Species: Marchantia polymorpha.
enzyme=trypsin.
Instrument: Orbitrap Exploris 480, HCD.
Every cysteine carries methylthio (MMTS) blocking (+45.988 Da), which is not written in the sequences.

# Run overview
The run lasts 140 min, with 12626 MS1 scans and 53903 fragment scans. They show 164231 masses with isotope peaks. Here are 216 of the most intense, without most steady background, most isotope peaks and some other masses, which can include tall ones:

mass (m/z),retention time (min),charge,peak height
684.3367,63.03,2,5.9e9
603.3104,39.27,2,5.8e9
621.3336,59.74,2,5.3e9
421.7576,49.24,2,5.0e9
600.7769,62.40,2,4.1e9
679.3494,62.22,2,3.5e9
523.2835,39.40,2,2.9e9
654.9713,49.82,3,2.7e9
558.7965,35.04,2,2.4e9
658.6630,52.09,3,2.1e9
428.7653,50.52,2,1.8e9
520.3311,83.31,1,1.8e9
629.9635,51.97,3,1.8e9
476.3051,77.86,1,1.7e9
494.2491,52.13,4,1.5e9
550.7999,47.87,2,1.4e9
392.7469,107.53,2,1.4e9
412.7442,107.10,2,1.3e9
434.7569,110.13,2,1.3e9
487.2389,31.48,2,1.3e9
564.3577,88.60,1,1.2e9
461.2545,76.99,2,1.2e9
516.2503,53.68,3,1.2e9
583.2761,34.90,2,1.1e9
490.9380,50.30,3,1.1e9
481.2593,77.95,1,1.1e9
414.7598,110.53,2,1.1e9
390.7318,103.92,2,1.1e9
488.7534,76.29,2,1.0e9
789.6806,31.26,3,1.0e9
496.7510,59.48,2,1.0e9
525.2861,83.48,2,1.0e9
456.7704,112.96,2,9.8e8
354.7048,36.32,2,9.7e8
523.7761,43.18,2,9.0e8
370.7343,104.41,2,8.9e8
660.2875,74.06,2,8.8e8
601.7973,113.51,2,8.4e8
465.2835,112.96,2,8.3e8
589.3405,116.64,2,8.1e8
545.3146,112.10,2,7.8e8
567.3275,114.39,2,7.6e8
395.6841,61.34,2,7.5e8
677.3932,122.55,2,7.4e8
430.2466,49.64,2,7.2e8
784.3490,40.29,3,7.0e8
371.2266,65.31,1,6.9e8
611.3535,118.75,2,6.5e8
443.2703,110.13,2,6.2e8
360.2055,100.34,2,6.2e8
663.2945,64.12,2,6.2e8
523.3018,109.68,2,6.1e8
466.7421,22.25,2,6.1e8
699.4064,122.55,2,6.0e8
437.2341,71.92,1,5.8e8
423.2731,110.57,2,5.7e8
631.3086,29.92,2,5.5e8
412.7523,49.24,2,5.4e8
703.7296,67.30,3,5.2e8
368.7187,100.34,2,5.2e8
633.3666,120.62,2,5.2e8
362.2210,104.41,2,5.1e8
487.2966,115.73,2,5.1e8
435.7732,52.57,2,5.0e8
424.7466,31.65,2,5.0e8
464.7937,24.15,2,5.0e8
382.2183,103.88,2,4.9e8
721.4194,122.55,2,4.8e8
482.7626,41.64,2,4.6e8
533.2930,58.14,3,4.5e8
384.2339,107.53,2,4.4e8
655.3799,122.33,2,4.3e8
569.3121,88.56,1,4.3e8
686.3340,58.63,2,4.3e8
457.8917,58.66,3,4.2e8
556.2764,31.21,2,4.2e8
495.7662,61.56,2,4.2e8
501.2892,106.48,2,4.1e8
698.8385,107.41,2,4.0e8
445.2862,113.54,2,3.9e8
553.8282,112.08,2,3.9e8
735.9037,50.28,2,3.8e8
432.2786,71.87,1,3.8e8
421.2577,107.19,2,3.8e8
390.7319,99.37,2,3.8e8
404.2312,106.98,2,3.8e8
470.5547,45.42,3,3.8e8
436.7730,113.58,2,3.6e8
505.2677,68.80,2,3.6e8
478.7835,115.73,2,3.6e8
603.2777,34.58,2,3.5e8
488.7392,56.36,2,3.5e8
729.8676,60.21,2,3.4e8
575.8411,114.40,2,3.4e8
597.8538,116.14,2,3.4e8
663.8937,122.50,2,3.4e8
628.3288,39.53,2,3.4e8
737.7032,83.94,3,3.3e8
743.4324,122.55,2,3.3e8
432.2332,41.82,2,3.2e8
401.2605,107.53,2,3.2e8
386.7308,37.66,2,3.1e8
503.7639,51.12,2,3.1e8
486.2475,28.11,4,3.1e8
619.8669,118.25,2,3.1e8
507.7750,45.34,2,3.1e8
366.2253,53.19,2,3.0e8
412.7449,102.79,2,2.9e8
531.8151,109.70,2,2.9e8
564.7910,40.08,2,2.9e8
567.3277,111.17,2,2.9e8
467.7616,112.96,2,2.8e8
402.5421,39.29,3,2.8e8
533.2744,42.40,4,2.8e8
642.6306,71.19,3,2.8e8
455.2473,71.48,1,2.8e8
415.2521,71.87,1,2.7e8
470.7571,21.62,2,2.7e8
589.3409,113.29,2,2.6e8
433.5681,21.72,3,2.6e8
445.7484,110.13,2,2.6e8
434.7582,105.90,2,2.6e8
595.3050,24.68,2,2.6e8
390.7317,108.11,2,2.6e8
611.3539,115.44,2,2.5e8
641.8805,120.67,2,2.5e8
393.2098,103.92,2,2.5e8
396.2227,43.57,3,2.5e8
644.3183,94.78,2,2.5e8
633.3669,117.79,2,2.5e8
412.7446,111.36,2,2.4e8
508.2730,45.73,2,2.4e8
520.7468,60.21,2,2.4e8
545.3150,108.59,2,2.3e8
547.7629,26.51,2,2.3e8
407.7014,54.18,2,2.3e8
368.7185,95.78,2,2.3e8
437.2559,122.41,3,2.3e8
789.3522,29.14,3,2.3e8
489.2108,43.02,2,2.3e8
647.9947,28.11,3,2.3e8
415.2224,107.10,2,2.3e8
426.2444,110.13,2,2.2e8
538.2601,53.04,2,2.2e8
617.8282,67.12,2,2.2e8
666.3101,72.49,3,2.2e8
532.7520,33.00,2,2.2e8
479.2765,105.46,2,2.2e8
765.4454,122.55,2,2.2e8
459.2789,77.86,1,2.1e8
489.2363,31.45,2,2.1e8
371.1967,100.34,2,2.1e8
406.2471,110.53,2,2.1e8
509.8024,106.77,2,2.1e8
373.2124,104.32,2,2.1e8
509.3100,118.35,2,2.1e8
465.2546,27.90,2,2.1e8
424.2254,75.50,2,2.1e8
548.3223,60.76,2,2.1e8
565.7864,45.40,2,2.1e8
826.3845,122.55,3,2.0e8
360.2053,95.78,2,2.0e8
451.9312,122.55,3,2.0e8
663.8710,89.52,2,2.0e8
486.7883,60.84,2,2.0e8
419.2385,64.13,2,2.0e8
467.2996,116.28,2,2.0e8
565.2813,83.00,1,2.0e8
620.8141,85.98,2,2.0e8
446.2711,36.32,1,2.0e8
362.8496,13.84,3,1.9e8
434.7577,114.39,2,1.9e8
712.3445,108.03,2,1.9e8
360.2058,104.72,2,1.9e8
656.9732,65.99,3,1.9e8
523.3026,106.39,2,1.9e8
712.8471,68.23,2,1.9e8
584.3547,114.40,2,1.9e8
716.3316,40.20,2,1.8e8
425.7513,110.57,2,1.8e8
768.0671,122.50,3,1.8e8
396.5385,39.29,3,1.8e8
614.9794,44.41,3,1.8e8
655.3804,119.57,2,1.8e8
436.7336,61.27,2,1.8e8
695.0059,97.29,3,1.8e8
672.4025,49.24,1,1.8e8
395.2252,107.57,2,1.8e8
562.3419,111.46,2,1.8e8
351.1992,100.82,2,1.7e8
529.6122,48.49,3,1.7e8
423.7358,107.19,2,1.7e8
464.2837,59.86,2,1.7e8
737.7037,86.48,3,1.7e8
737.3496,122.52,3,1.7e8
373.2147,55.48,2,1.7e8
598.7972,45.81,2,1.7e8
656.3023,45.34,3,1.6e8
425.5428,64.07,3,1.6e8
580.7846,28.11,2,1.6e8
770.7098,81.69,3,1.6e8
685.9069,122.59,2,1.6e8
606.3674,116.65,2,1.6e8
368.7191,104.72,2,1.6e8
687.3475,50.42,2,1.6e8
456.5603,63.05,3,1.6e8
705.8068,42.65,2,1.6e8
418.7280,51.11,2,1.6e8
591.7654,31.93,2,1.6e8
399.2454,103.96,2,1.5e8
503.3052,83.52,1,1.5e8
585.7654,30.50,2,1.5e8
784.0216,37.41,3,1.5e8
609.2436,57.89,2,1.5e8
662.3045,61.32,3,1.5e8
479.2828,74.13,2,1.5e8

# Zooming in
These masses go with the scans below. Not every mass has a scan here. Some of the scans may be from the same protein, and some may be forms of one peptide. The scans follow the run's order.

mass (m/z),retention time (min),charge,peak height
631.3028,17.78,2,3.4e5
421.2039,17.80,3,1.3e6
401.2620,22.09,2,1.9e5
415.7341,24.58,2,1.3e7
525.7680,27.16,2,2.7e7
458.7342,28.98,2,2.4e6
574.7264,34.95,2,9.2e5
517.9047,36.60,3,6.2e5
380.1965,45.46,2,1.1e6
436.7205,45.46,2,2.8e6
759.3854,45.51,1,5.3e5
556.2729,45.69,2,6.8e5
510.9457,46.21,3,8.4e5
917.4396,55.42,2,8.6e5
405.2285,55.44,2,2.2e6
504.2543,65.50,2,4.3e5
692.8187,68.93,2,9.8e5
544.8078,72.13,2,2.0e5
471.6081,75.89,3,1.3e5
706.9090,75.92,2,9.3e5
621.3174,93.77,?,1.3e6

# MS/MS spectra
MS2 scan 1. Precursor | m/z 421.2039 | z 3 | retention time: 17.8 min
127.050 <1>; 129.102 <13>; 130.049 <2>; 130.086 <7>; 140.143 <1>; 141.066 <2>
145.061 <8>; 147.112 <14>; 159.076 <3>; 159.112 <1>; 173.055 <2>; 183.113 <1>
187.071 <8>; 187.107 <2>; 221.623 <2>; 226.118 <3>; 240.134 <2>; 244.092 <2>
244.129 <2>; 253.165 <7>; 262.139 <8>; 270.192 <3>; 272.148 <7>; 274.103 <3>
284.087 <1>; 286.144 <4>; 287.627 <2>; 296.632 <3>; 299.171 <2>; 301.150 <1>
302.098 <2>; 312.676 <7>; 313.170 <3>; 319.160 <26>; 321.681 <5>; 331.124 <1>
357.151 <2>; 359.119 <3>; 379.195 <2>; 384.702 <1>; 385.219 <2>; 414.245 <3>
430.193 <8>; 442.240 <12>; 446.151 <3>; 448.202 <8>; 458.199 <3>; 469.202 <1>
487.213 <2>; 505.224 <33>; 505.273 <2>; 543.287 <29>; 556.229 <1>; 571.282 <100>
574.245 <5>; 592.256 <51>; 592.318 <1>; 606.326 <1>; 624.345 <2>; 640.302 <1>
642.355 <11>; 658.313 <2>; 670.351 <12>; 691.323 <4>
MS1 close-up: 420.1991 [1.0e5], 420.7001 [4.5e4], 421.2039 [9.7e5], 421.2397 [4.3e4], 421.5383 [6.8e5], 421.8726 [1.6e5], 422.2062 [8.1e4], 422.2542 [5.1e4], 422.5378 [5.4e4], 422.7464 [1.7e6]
Best match: LRDGEVSGEGDK
Match probability: 99%
From: RNA helicase (AXG93_1130s1780, A0A176VG96)
Interpreted peaks: int(SG-H2O) 127.050, y1-H2O 129.102, y1-NH3 130.086, int(SG) 145.061, y1 147.112, int(GE-CO) 159.076, int(VS-CO) 159.112, int(DG) 173.055, int(GE) 187.071, int(VS) 187.107, b4++ 221.623, int(GEG) 244.092, y2-H2O 244.129, b2-NH3 253.165, y2 262.139, b2 270.192, int(SGE) 274.103, int(DGE-H2O) 284.087, b5++ 286.144, y6-H2O++ 287.627, y6++ 296.632, y3-H2O 301.150, int(DGE) 302.098, y3 319.160, int(SGEG) 331.124, int(GEGD) 359.119, b7++ 379.195, b3 385.219, a4 414.245, y4-H2O 430.193, b4 442.240, y4 448.202, int(RDGE) 458.199, y5-H2O 487.213, y5 505.224, a5 543.287, b5 571.282, y6-H2O 574.245, y6 592.256, a6 642.355, b6 670.351, y7 691.323

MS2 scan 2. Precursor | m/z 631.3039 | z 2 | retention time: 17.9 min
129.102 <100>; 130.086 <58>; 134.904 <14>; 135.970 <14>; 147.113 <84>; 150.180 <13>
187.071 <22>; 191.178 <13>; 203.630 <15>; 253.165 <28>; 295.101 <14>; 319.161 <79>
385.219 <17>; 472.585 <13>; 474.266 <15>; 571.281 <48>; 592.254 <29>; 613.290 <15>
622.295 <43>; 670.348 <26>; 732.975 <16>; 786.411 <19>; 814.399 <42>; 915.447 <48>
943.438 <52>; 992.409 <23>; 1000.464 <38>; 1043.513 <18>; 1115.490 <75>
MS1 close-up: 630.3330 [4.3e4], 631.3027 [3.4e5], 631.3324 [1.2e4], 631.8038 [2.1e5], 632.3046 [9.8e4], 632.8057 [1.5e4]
Same neutral mass as scan 1, in a different charge state and at about the same time. Shared peaks include scan 1's b3, b5, b6, y1, y3 and y6.
Best match: LRDGEVSGEGDK
Match probability: 99%
From: RNA helicase (AXG93_1130s1780, A0A176VG96)
Interpreted peaks: y1-H2O 129.102, y1-NH3 130.086, y1 147.113, int(GE) 187.071, b2-NH3 253.165, y3 319.161, b3 385.219, b5 571.281, y6 592.254, parent-H2O++ 622.295, b6 670.348, a8 786.411, b8 814.399, a9 915.447, b9 943.438, y10 992.409, b10 1000.464, b11 1115.490

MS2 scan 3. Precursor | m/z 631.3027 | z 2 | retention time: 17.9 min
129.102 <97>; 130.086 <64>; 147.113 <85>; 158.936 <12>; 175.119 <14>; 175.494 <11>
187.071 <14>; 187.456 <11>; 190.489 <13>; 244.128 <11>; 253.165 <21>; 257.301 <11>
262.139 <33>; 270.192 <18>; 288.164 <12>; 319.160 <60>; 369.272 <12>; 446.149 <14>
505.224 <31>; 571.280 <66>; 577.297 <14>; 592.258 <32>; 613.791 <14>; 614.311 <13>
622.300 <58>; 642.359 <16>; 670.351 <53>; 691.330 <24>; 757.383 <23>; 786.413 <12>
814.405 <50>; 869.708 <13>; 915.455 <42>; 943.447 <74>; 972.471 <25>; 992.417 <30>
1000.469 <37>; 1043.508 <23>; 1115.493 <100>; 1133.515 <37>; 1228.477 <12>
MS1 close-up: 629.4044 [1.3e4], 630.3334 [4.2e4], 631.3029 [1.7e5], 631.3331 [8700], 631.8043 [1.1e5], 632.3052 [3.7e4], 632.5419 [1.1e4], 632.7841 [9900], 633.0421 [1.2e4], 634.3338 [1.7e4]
Same neutral mass as scan 1, at another charge and at about the same time. Shared peaks include scan 1's b5, b6, y1, y2, y3, y5, y6 and y7.
Best match: LRDGEVSGEGDK
Match probability: 99%
From: RNA helicase (AXG93_1130s1780, A0A176VG96)
Interpreted peaks: y1-H2O 129.102, y1-NH3 130.086, y1 147.113, int(GE) 187.071, y2-H2O 244.128, b2-NH3 253.165, y2 262.139, b2 270.192, y3 319.160, y5 505.224, b5 571.280, y6 592.258, parent-H2O++ 622.300, a6 642.359, b6 670.351, y7 691.330, b7 757.383, a8 786.413, b8 814.405, a9 915.455, b9 943.447, a10 972.471, y10 992.417, b10 1000.469, b11 1115.493

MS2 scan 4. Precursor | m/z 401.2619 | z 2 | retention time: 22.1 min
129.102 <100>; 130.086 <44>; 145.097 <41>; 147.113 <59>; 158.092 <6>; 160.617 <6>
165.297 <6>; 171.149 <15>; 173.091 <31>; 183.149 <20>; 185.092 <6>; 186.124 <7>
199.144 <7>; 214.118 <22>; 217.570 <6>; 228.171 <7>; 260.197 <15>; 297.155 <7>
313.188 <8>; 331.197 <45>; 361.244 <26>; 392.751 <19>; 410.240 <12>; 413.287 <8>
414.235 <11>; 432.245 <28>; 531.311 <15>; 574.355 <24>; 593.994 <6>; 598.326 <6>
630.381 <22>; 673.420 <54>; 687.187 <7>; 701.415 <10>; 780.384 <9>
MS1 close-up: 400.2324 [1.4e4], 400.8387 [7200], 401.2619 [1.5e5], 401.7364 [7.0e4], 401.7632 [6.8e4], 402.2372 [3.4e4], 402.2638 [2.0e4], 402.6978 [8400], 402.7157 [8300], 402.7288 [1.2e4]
Best match: KVNVTLK
Match probability: 90%
From: J domain-containing protein (AXG93_3857s1190, A0A176W4H9)
Interpreted peaks: y1-H2O 129.102, y1-NH3 130.086, y1 147.113, b2 228.171, y2 260.197, int(VNV) 313.188, y3 361.244, parent-NH3++ 392.751, int(VNVT) 414.235, y5 574.355, y6 673.420

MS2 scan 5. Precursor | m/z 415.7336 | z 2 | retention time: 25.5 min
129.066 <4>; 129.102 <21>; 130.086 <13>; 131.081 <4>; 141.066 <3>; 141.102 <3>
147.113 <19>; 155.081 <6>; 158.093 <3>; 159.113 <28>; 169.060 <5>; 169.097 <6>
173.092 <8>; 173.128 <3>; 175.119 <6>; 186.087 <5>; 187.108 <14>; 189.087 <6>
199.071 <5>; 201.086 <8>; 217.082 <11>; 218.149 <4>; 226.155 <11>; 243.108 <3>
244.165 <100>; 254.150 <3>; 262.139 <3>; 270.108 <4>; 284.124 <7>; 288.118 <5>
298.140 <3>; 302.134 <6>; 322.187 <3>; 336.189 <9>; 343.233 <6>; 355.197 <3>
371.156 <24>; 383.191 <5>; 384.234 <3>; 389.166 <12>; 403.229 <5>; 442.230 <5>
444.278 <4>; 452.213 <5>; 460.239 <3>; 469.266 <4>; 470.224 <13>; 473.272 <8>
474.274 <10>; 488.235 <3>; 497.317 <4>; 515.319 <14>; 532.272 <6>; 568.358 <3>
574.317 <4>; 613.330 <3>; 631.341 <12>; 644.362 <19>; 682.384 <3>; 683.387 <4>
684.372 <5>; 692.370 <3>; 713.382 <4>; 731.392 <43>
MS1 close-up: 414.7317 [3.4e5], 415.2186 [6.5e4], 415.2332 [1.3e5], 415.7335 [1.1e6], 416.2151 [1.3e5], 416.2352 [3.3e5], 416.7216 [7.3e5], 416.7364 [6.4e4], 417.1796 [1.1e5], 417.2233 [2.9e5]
Best match: VSEATVPK
Match probability: 99%
From: UBX domain-containing protein (Mp_7g13780, A0AAF6BZA8)
Interpreted peaks: y1-H2O 129.102, y1-NH3 130.086, y1 147.113, int(AT-H2O) 155.081, a2 159.113, b2-H2O 169.097, int(AT) 173.092, b2 187.108, int(SE-CO) 189.087, int(SE-H2O) 199.071, int(EA) 201.086, int(SE) 217.082, y2-H2O 226.155, y2 244.165, int(SEA-H2O) 270.108, int(EAT-H2O) 284.124, int(SEA) 288.118, b3-H2O 298.140, int(EAT) 302.134, y3 343.233, int(SEAT) 389.166, y4 444.278, a5 460.239, b5-H2O 470.224, b5 488.235, y5 515.319, y6 644.362, y7-H2O 713.382, y7 731.392
Looks chimeric with: RVQLADK (2+, m/z 415.25): y2 262.139, b3 384.234, b4 497.317, b5 568.358, y5 574.317, b6 683.387

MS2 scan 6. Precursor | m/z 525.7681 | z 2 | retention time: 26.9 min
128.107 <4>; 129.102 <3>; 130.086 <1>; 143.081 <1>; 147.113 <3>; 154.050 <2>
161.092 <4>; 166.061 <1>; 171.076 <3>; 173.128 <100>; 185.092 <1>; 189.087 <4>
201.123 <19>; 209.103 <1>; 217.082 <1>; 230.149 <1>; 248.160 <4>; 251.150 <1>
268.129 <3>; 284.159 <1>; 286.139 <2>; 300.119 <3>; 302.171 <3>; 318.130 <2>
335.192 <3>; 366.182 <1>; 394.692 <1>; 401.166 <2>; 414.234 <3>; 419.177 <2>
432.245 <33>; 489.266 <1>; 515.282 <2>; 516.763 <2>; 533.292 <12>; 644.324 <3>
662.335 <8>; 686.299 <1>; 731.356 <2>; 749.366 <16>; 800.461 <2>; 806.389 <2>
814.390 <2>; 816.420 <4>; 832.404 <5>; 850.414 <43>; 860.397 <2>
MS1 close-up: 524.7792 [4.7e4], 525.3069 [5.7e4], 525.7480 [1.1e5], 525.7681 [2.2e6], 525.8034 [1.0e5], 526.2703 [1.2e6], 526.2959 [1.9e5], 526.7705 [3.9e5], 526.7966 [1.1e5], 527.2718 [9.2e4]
Best match: unknown

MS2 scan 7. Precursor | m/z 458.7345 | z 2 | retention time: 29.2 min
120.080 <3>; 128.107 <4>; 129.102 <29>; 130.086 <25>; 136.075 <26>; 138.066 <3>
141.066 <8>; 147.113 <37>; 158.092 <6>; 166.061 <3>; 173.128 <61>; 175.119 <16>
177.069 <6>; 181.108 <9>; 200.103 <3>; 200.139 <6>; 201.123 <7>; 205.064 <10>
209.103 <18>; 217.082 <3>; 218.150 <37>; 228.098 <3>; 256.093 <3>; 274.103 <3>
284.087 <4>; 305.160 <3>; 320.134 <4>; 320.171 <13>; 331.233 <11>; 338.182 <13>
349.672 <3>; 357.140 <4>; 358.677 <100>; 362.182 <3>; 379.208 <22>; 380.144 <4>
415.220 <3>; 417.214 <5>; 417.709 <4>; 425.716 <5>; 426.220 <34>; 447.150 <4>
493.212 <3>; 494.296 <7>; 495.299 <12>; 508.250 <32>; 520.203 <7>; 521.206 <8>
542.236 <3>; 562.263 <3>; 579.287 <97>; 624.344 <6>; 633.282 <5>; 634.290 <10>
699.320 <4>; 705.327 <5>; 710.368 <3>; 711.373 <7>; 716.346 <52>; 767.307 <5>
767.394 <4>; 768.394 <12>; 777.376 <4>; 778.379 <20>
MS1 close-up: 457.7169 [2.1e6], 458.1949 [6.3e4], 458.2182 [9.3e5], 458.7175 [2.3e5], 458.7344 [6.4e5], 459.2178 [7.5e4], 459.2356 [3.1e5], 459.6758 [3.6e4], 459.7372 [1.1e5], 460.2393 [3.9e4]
Best match: SIHAEGFR
Match probability: 99%
From: Uncharacterized protein (AXG93_1923s1010, A0A176VF35)
Interpreted peaks: imm(F) 120.080, y1-NH3 158.092, a2 173.128, y1 175.119, int(HA-CO) 181.108, b2 201.123, int(HA) 209.103, y2-NH3 305.160, b3-H2O 320.171, b3 338.182, y6-H2O++ 349.672, y6++ 358.677, y3-NH3 362.182, y3 379.208, y7++ 415.220, y4 508.250, y5-NH3 562.263, y5 579.287, y6-NH3 699.320, y6 716.346

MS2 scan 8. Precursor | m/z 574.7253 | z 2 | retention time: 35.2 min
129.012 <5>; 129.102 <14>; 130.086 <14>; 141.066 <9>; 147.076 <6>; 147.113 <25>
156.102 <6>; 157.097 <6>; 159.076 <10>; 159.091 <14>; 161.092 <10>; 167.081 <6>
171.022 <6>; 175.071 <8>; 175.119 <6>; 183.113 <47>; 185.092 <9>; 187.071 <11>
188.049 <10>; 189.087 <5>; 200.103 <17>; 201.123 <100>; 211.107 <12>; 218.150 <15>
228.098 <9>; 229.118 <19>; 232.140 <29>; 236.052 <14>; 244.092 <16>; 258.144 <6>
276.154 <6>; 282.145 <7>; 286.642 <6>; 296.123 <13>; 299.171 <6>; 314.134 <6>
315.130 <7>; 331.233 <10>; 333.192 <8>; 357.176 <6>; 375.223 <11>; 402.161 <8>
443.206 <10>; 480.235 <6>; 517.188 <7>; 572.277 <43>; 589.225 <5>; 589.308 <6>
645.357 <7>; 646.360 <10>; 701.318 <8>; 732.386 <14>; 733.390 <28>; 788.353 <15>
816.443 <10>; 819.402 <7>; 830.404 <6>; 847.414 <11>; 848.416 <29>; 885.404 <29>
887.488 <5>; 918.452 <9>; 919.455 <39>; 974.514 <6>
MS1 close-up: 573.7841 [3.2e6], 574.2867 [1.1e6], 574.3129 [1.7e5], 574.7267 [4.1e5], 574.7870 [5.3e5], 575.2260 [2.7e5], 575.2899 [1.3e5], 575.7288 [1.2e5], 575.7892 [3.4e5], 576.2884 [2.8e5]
Best match: NCPSEPAGN[Deamidated]GR
Match probability: 95%
From: Uncharacterized protein (AXG93_1923s1010, A0A176VF35)
Interpreted peaks: y1 175.119, y2 232.140, a2 236.052, y6++ 286.642, y9++ 443.206, y6 572.277, y7 701.318, y8 788.353, y9 885.404

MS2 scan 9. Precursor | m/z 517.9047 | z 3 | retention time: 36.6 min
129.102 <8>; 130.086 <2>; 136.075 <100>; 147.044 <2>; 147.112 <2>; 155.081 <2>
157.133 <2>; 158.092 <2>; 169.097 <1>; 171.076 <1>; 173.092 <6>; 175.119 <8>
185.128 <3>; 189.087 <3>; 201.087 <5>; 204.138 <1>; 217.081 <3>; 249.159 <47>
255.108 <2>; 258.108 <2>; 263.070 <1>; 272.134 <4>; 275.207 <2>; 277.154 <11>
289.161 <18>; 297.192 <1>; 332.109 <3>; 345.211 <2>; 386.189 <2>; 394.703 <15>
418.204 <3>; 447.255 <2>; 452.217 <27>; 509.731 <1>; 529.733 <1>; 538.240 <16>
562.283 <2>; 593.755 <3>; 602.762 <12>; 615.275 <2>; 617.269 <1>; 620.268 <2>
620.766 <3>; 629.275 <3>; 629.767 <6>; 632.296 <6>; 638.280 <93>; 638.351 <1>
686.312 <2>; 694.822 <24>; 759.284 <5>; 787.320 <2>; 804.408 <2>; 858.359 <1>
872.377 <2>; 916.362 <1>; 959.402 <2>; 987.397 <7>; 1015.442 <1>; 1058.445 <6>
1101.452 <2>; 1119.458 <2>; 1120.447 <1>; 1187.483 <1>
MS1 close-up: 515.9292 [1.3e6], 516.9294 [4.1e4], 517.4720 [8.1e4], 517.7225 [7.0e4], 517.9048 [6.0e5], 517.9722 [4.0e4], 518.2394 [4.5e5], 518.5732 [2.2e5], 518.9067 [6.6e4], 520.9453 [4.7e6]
Best match: YLAEGDDRDVENR
Match probability: 99%
From: RNA helicase (AXG93_1130s1780, A0A176VG96)
Interpreted peaks: imm(Y) 136.075, int(LA-CO) 157.133, y1-NH3 158.092, int(AE-CO) 173.092, y1 175.119, int(LA) 185.128, int(AE) 201.087, a2 249.159, int(AEG) 258.108, y2-NH3 272.134, b2 277.154, y2 289.161, y6-NH3++ 386.189, y6++ 394.703, y3 418.204, y7++ 452.217, y8++ 509.731, y9++ 538.240, y10-H2O++ 593.755, y10++ 602.762, y5-NH3 615.275, y11-H2O++ 629.275, y11-NH3++ 629.767, y5 632.296, y11++ 638.280, y12-NH3++ 686.312, y12++ 694.822, y9-NH3 1058.445, y10-NH3 1187.483

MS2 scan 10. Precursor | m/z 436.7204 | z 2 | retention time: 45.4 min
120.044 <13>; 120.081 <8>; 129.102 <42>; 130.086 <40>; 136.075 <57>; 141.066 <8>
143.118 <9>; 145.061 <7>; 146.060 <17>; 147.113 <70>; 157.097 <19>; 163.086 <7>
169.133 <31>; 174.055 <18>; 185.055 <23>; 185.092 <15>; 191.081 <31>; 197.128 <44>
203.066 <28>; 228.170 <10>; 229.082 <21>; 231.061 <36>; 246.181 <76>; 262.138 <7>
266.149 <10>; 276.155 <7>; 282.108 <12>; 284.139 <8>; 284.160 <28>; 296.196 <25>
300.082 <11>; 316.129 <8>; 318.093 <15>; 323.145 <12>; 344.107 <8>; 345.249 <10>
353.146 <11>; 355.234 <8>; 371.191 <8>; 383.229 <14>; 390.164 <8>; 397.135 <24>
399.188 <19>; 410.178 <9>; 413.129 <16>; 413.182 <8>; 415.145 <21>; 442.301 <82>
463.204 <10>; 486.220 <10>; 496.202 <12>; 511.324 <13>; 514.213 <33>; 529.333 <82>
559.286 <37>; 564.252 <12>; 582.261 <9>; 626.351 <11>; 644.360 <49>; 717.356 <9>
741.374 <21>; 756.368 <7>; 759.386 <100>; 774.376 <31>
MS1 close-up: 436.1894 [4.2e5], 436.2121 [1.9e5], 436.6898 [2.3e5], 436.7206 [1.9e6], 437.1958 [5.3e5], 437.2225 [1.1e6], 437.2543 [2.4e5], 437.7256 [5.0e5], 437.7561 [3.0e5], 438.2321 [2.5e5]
Best match: [Acetyl]-ADDSPVVK
Match probability: 99%
From: Uncharacterized protein (AXG93_1923s1010, A0A176VF35)
Interpreted peaks: y1-H2O 129.102, y1-NH3 130.086, y1 147.113, int(SP-CO) 157.097, int(PV-CO) 169.133, int(DS-H2O) 185.055, int(SP) 185.092, int(PV) 197.128, int(DS) 203.066, y2-H2O 228.170, b2 229.082, int(DD) 231.061, y2 246.181, int(SPV-H2O) 266.149, int(SPV) 284.160, int(PVV) 296.196, int(DDS-H2O) 300.082, int(DDS) 318.093, b3 344.107, y3 345.249, y7-H2O++ 371.191, int(SPVV) 383.229, int(DSPV) 399.188, b4-H2O 413.129, int(DDSP) 415.145, y4 442.301, y5-H2O 511.324, y5 529.333, y6-H2O 626.351, y6 644.360, y7-H2O 741.374, y7 759.386

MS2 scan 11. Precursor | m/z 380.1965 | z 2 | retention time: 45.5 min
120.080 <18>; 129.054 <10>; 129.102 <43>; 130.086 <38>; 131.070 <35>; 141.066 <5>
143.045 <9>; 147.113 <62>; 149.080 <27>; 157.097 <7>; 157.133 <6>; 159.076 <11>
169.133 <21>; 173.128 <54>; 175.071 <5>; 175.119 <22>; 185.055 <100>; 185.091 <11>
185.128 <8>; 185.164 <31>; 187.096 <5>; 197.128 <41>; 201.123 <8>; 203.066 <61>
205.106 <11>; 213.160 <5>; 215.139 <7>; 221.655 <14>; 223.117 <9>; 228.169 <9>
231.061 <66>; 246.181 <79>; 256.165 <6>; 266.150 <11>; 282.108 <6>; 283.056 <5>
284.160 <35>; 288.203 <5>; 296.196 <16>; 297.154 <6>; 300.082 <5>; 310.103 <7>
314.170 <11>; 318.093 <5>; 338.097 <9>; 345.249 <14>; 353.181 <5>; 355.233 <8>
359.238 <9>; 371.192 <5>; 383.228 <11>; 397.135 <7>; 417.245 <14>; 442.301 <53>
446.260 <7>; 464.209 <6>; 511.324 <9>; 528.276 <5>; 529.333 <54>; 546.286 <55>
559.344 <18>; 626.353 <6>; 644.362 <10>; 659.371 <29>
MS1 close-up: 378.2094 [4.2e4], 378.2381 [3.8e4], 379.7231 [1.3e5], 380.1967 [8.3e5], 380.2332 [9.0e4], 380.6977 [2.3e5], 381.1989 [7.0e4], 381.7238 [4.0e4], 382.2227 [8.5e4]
Relative to scan 10, this peptide measures about 113.05 Da lighter. The two peak together, so the shorter may have broken off the longer in the ion source. Shared peaks include that scan's y1, y2, y3, y4, y5 and y6. Shifted by that mass: scan 10's b3 to 231.061 (b2 here).
Best match: DDSPVVK
Match probability: 99%
From: Uncharacterized protein (AXG93_1923s1010, A0A176VF35)
Interpreted peaks: y1-H2O 129.102, y1-NH3 130.086, y1 147.113, a2 203.066, y4++ 221.655, y2-H2O 228.169, b2 231.061, y2 246.181, y5-H2O++ 256.165, int(SPV-H2O) 266.150, int(SPV) 284.160, int(PVV) 296.196, b3-H2O 300.082, y6-NH3++ 314.170, b3 318.093, y3 345.249, parent-H2O++ 371.192, int(SPVV) 383.228, b4-H2O 397.135, y4 442.301, y5-H2O 511.324, y5 529.333, y6-H2O 626.353, y6 644.362

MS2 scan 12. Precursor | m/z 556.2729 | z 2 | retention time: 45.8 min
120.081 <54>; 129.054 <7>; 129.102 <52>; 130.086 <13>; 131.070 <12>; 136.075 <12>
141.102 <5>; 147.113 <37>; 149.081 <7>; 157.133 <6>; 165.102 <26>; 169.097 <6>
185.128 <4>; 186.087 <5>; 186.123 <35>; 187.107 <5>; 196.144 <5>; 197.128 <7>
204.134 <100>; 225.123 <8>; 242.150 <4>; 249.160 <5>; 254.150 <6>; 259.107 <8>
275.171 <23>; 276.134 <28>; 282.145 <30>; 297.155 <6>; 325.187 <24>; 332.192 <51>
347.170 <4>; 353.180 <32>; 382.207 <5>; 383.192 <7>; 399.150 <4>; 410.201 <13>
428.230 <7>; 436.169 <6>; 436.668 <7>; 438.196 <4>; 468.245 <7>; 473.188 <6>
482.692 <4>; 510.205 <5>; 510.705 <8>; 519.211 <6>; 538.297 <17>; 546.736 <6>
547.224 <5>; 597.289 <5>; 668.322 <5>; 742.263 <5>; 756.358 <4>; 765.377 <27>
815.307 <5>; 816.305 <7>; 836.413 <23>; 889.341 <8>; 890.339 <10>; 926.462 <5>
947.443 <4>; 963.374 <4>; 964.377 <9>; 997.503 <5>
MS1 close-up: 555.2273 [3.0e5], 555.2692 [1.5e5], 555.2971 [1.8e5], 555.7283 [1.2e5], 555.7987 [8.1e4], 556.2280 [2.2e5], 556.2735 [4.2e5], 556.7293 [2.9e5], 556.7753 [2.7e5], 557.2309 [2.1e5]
Best match: FQAPAEGTYK
Match probability: 98%
From: J domain-containing protein (AXG93_3857s1190, A0A176W4H9)
Interpreted peaks: imm(F) 120.081, y1-H2O 129.102, y1-NH3 130.086, imm(Y) 136.075, y1 147.113, b2-NH3 259.107, b2 276.134, int(QAP) 297.155, b3 347.170, y7++ 383.192, y8-NH3++ 410.201, y4 468.245, y5 597.289, y6 668.322, y7 765.377, y8 836.413

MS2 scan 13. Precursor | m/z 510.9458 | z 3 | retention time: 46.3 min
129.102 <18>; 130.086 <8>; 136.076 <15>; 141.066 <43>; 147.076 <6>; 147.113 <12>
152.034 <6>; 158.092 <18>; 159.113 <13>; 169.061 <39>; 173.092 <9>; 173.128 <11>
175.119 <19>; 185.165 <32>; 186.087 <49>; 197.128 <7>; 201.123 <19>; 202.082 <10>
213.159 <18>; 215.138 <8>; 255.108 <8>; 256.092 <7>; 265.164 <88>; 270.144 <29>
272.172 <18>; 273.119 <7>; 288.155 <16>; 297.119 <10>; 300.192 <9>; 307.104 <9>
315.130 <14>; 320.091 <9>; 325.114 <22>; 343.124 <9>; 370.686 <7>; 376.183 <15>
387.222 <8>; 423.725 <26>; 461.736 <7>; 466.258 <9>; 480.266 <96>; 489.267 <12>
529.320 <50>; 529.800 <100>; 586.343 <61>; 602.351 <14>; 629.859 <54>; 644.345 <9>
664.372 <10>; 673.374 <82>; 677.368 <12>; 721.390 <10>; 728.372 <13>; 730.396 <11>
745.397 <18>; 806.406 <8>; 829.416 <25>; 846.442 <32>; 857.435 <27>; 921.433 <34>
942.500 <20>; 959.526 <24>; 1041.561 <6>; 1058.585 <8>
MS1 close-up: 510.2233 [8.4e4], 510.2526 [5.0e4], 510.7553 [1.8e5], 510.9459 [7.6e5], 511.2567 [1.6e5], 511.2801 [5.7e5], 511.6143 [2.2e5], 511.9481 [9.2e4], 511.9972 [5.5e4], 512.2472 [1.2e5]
Best match: ANSSLVLTTDTRPR
Match probability: 99%
From: RNA helicase (AXG93_1130s1780, A0A176VG96)
Interpreted peaks: a2 158.092, b2-NH3 169.061, int(SL-CO) 173.128, y1 175.119, int(LV-CO) 185.165, b2 186.087, int(LT-H2O) 197.128, int(SL) 201.123, int(NS) 202.082, int(LV) 213.159, int(LT) 215.138, b3-H2O 255.108, b3-NH3 256.092, y4++ 265.164, int(SSL-H2O) 270.144, y2 272.172, b3 273.119, int(SSL) 288.155, int(SLV) 300.192, b4-NH3 343.124, int(SSLV) 387.222, y7++ 423.725, y8++ 480.266, y4 529.320, y9++ 529.800, y10++ 586.343, y11++ 629.859, y5 644.345, y12-H2O++ 664.372, y12++ 673.374, y13-H2O++ 721.390, y6-NH3 728.372, y13++ 730.396, y6 745.397, y7-NH3 829.416, y7 846.442, y8-NH3 942.500, y8 959.526, y9-NH3 1041.561, y9 1058.585

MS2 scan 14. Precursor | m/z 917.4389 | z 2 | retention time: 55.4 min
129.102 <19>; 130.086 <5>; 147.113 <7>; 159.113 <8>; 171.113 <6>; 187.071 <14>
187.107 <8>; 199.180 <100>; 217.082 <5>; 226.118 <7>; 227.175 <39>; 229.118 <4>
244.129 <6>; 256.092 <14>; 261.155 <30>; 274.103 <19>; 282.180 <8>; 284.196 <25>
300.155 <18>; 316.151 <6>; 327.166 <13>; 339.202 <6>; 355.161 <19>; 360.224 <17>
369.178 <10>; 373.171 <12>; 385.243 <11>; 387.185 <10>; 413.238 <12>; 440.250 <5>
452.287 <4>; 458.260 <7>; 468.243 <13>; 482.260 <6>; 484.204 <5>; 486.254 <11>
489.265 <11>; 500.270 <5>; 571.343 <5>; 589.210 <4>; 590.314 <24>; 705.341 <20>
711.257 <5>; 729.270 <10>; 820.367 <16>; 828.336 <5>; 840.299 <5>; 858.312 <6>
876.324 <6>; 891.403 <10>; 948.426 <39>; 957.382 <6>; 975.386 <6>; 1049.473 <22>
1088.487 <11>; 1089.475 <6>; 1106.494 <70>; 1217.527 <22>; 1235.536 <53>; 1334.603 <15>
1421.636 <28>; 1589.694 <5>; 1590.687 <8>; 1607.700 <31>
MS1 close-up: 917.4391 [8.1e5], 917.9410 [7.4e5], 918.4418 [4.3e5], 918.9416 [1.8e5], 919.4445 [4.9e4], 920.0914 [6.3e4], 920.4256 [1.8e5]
Best match: IIGESVEGTGADDTEVNK
Match probability: 99%
From: J domain-containing protein (AXG93_3857s1190, A0A176W4H9)
Interpreted peaks: y1-H2O 129.102, y1-NH3 130.086, y1 147.113, int(SV-CO) 159.113, int(IG) 171.113, int(GE) 187.071, int(SV) 187.107, a2 199.180, int(ES) 217.082, b2 227.175, int(VE) 229.118, y2-NH3 244.129, int(GES-H2O) 256.092, y2 261.155, int(GES) 274.103, b3 284.196, int(IGE) 300.155, int(ESV) 316.151, y3 360.224, int(GESV) 373.171, a4 385.243, int(IGES) 387.185, b4 413.238, b5-H2O 482.260, y4 489.265, b5 500.270, y5 590.314, y6 705.341, y7 820.367, y8 891.403, y9 948.426, y10 1049.473, y11-H2O 1088.487, y11-NH3 1089.475, y11 1106.494, y12-H2O 1217.527, y12 1235.536, y13 1334.603, y14 1421.636, y16-H2O 1589.694, y16-NH3 1590.687, y16 1607.700

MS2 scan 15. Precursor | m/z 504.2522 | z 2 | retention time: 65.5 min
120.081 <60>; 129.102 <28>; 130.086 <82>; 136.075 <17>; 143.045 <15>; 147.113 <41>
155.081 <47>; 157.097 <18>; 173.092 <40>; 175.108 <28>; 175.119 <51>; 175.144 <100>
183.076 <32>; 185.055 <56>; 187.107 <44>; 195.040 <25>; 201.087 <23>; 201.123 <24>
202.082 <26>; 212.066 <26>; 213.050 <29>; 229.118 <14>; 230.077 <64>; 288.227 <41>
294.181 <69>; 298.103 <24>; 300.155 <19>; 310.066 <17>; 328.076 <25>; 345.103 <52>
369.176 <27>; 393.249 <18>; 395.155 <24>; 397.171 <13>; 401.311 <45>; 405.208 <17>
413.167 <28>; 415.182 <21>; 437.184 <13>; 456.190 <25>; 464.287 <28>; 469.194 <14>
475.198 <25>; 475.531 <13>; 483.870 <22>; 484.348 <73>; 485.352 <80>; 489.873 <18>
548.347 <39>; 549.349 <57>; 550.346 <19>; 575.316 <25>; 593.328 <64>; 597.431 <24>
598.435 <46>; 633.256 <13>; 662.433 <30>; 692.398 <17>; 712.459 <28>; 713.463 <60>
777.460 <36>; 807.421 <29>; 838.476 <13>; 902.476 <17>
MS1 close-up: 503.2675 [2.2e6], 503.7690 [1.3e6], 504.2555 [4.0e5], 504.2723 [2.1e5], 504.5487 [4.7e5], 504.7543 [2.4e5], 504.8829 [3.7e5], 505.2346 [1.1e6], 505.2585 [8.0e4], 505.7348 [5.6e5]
Best match: EADVEAVFK
Match probability: 90%
From: 3-oxoacyl-[acyl-carrier-protein] reductase (AXG93_1593s1770, A0A176WM52)
Interpreted peaks: imm(F) 120.081, y1-H2O 129.102, y1-NH3 130.086, y1 147.113, a2 173.092, b2-H2O 183.076, b2 201.087, y2 294.181, b3-H2O 298.103, int(VEA) 300.155, y3 393.249, b4-H2O 397.171, b4 415.182, y4 464.287, y5-H2O 575.316, y5 593.328, y6 692.398, y7 807.421

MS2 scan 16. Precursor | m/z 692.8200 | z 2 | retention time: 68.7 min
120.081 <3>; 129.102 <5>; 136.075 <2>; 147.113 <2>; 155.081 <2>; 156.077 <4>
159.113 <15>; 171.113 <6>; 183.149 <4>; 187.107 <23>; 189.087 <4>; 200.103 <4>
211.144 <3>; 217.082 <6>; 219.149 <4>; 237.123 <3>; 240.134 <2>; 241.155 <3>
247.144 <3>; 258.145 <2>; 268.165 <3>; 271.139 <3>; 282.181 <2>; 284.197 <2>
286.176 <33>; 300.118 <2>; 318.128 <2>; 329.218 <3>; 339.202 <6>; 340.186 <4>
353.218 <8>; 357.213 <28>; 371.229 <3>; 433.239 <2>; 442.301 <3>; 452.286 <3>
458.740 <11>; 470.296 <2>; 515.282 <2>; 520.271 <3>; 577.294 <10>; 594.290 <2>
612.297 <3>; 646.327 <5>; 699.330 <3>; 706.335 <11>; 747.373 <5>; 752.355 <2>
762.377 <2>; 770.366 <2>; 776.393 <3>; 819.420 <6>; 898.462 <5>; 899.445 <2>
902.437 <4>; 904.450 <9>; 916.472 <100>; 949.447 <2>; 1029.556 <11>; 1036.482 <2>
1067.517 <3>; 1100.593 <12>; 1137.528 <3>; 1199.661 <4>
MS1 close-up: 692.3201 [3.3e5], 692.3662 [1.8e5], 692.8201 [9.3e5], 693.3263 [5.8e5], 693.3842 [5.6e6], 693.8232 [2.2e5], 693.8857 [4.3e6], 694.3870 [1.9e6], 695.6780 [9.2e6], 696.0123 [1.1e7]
Best match: SETYGASEGGWLK
Match probability: 90%
From: RNA helicase (AXG93_1130s1780, A0A176VG96)
Interpreted peaks: y1-H2O 129.102, imm(Y) 136.075, y1 147.113, a2 189.087, b2 217.082, b3-H2O 300.118, b3 318.128, y7 776.393, y9 904.450, y10 1067.517

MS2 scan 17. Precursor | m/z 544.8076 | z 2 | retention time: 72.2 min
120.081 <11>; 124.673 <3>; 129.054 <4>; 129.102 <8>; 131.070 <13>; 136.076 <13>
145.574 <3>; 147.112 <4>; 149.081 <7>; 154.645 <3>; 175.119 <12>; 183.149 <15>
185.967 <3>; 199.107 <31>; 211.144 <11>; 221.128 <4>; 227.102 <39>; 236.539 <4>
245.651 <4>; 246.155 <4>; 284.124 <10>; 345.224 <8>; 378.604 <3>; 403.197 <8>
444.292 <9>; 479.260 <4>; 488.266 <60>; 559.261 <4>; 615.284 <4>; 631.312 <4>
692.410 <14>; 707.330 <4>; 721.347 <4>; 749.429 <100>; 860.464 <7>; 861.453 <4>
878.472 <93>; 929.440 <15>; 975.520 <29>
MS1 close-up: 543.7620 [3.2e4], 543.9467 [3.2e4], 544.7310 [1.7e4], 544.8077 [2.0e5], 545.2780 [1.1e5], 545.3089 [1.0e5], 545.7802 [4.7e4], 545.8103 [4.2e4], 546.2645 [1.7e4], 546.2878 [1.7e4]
Best match: LPEGFTVVAR
Match probability: 99%
From: GMP synthase [glutamine-hydrolyzing] (AXG93_1200s1670, A0A176WLP6)
Interpreted peaks: imm(F) 120.081, y1 175.119, a2 183.149, int(PE-CO) 199.107, b2 211.144, int(PE) 227.102, y2 246.155, int(PEG) 284.124, y3 345.224, y4 444.292, y9-H2O++ 479.260, y9++ 488.266, int(PEGFTV) 631.312, y6 692.410, y7 749.429, y8-H2O 860.464, y8 878.472, y9 975.520

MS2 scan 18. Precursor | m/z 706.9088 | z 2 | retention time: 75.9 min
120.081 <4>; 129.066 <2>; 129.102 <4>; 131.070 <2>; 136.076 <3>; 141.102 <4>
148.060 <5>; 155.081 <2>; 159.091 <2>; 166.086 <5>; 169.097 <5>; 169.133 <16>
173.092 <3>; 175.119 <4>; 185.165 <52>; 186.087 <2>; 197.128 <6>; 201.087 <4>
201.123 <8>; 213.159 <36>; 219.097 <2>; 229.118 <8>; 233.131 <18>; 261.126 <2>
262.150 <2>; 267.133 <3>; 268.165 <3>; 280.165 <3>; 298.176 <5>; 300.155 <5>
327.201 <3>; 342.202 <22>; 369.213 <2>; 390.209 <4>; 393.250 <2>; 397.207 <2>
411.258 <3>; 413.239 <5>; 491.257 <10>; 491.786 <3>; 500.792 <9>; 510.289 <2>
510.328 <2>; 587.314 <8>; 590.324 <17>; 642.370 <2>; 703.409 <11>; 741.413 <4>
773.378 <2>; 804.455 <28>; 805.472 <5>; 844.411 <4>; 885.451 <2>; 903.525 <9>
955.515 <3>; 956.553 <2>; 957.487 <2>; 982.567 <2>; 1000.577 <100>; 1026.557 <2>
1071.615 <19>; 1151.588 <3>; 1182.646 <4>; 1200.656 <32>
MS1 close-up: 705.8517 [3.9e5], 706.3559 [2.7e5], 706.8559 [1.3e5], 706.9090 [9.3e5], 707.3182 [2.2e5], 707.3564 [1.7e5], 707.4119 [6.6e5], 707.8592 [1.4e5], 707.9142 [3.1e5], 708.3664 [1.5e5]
Best match: LVEAPVTIVTGASR
Match probability: 99%
From: 3-oxoacyl-[acyl-carrier-protein] reductase (AXG93_1593s1770, A0A176WM52)
Interpreted peaks: int(GA) 129.066, int(AP-CO) 141.102, int(AP) 169.097, int(PV-CO) 169.133, int(EA-CO) 173.092, y1 175.119, a2 185.165, int(PV) 197.128, int(EA) 201.087, int(VT) 201.123, b2 213.159, int(VE) 229.118, y2 262.150, int(APV) 268.165, int(PVT-H2O) 280.165, int(PVT) 298.176, int(VEA) 300.155, b3 342.202, int(APVT) 369.213, y4 390.209, int(VEAP) 397.207, int(PVTI) 411.258, b4 413.239, y5 491.257, y10-H2O++ 491.786, y10++ 500.792, b5 510.289, int(PVTIV) 510.328, y6 590.324, y7 703.409, y8 804.455, y9 903.525, y10-H2O 982.567, y10 1000.577, y11 1071.615, y12-H2O 1182.646, y12 1200.656

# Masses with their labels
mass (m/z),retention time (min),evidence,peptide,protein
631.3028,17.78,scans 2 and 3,LRDGEVSGEGDK,RNA helicase (A0A176VG96)
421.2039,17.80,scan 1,LRDGEVSGEGDK,RNA helicase (A0A176VG96)
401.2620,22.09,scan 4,KVNVTLK,J domain-containing protein (A0A176W4H9)
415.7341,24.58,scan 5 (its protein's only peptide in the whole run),VSEATVPK,UBX domain-containing protein (A0AAF6BZA8) (rests on one peptide)
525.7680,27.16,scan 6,unknown,-
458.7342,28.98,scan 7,SIHAEGFR,Uncharacterized protein (A0A176VF35)
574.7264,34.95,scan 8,NCPSEPAGN[Deamidated]GR,Uncharacterized protein (A0A176VF35)
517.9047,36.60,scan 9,YLAEGDDRDVENR,RNA helicase (A0A176VG96)
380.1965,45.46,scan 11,DDSPVVK,Uncharacterized protein (A0A176VF35)
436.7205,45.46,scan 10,[Acetyl]-ADDSPVVK,Uncharacterized protein (A0A176VF35)
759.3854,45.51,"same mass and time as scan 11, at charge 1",DDSPVVK,Uncharacterized protein (A0A176VF35)
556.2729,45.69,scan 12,FQAPAEGTYK,J domain-containing protein (A0A176W4H9)
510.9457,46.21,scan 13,ANSSLVLTTDTRPR,RNA helicase (A0A176VG96)
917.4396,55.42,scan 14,IIGESVEGTGADDTEVNK,J domain-containing protein (A0A176W4H9)
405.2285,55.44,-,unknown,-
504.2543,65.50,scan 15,EADVEAVFK,3-oxoacyl-[acyl-carrier-protein] reductase (A0A176WM52)
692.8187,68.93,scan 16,SETYGASEGGWLK,RNA helicase (A0A176VG96)
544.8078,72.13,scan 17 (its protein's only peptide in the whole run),LPEGFTVVAR,GMP synthase [glutamine-hydrolyzing] (A0A176WLP6) (rests on one peptide)
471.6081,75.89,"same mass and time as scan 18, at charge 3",LVEAPVTIVTGASR,3-oxoacyl-[acyl-carrier-protein] reductase (A0A176WM52)
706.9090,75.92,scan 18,LVEAPVTIVTGASR,3-oxoacyl-[acyl-carrier-protein] reductase (A0A176WM52)
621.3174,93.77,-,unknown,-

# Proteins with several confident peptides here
- Scans 1, 2, 3, 9, 13 and 16: 4 peptides of RNA helicase (AXG93_1130s1780, A0A176VG96). These scans cover residues 21-34, 306-318, 402-413 and 417-429 of its 2178 residues.
- Scans 4, 12 and 14: 3 peptides of J domain-containing protein (AXG93_3857s1190, A0A176W4H9). These scans cover residues 556-573, 593-602 and 618-624 of its 708 residues.
- Scans 7, 8, 10 and 11: 4 peptides of Uncharacterized protein (AXG93_1923s1010, A0A176VF35). These scans cover residues 2-9, 41-48 and 149-159 of its 217 residues.
- Scans 15 and 18: 2 peptides of 3-oxoacyl-[acyl-carrier-protein] reductase (AXG93_1593s1770, A0A176WM52). These scans cover residues 96-109 and 161-169 of its 343 residues.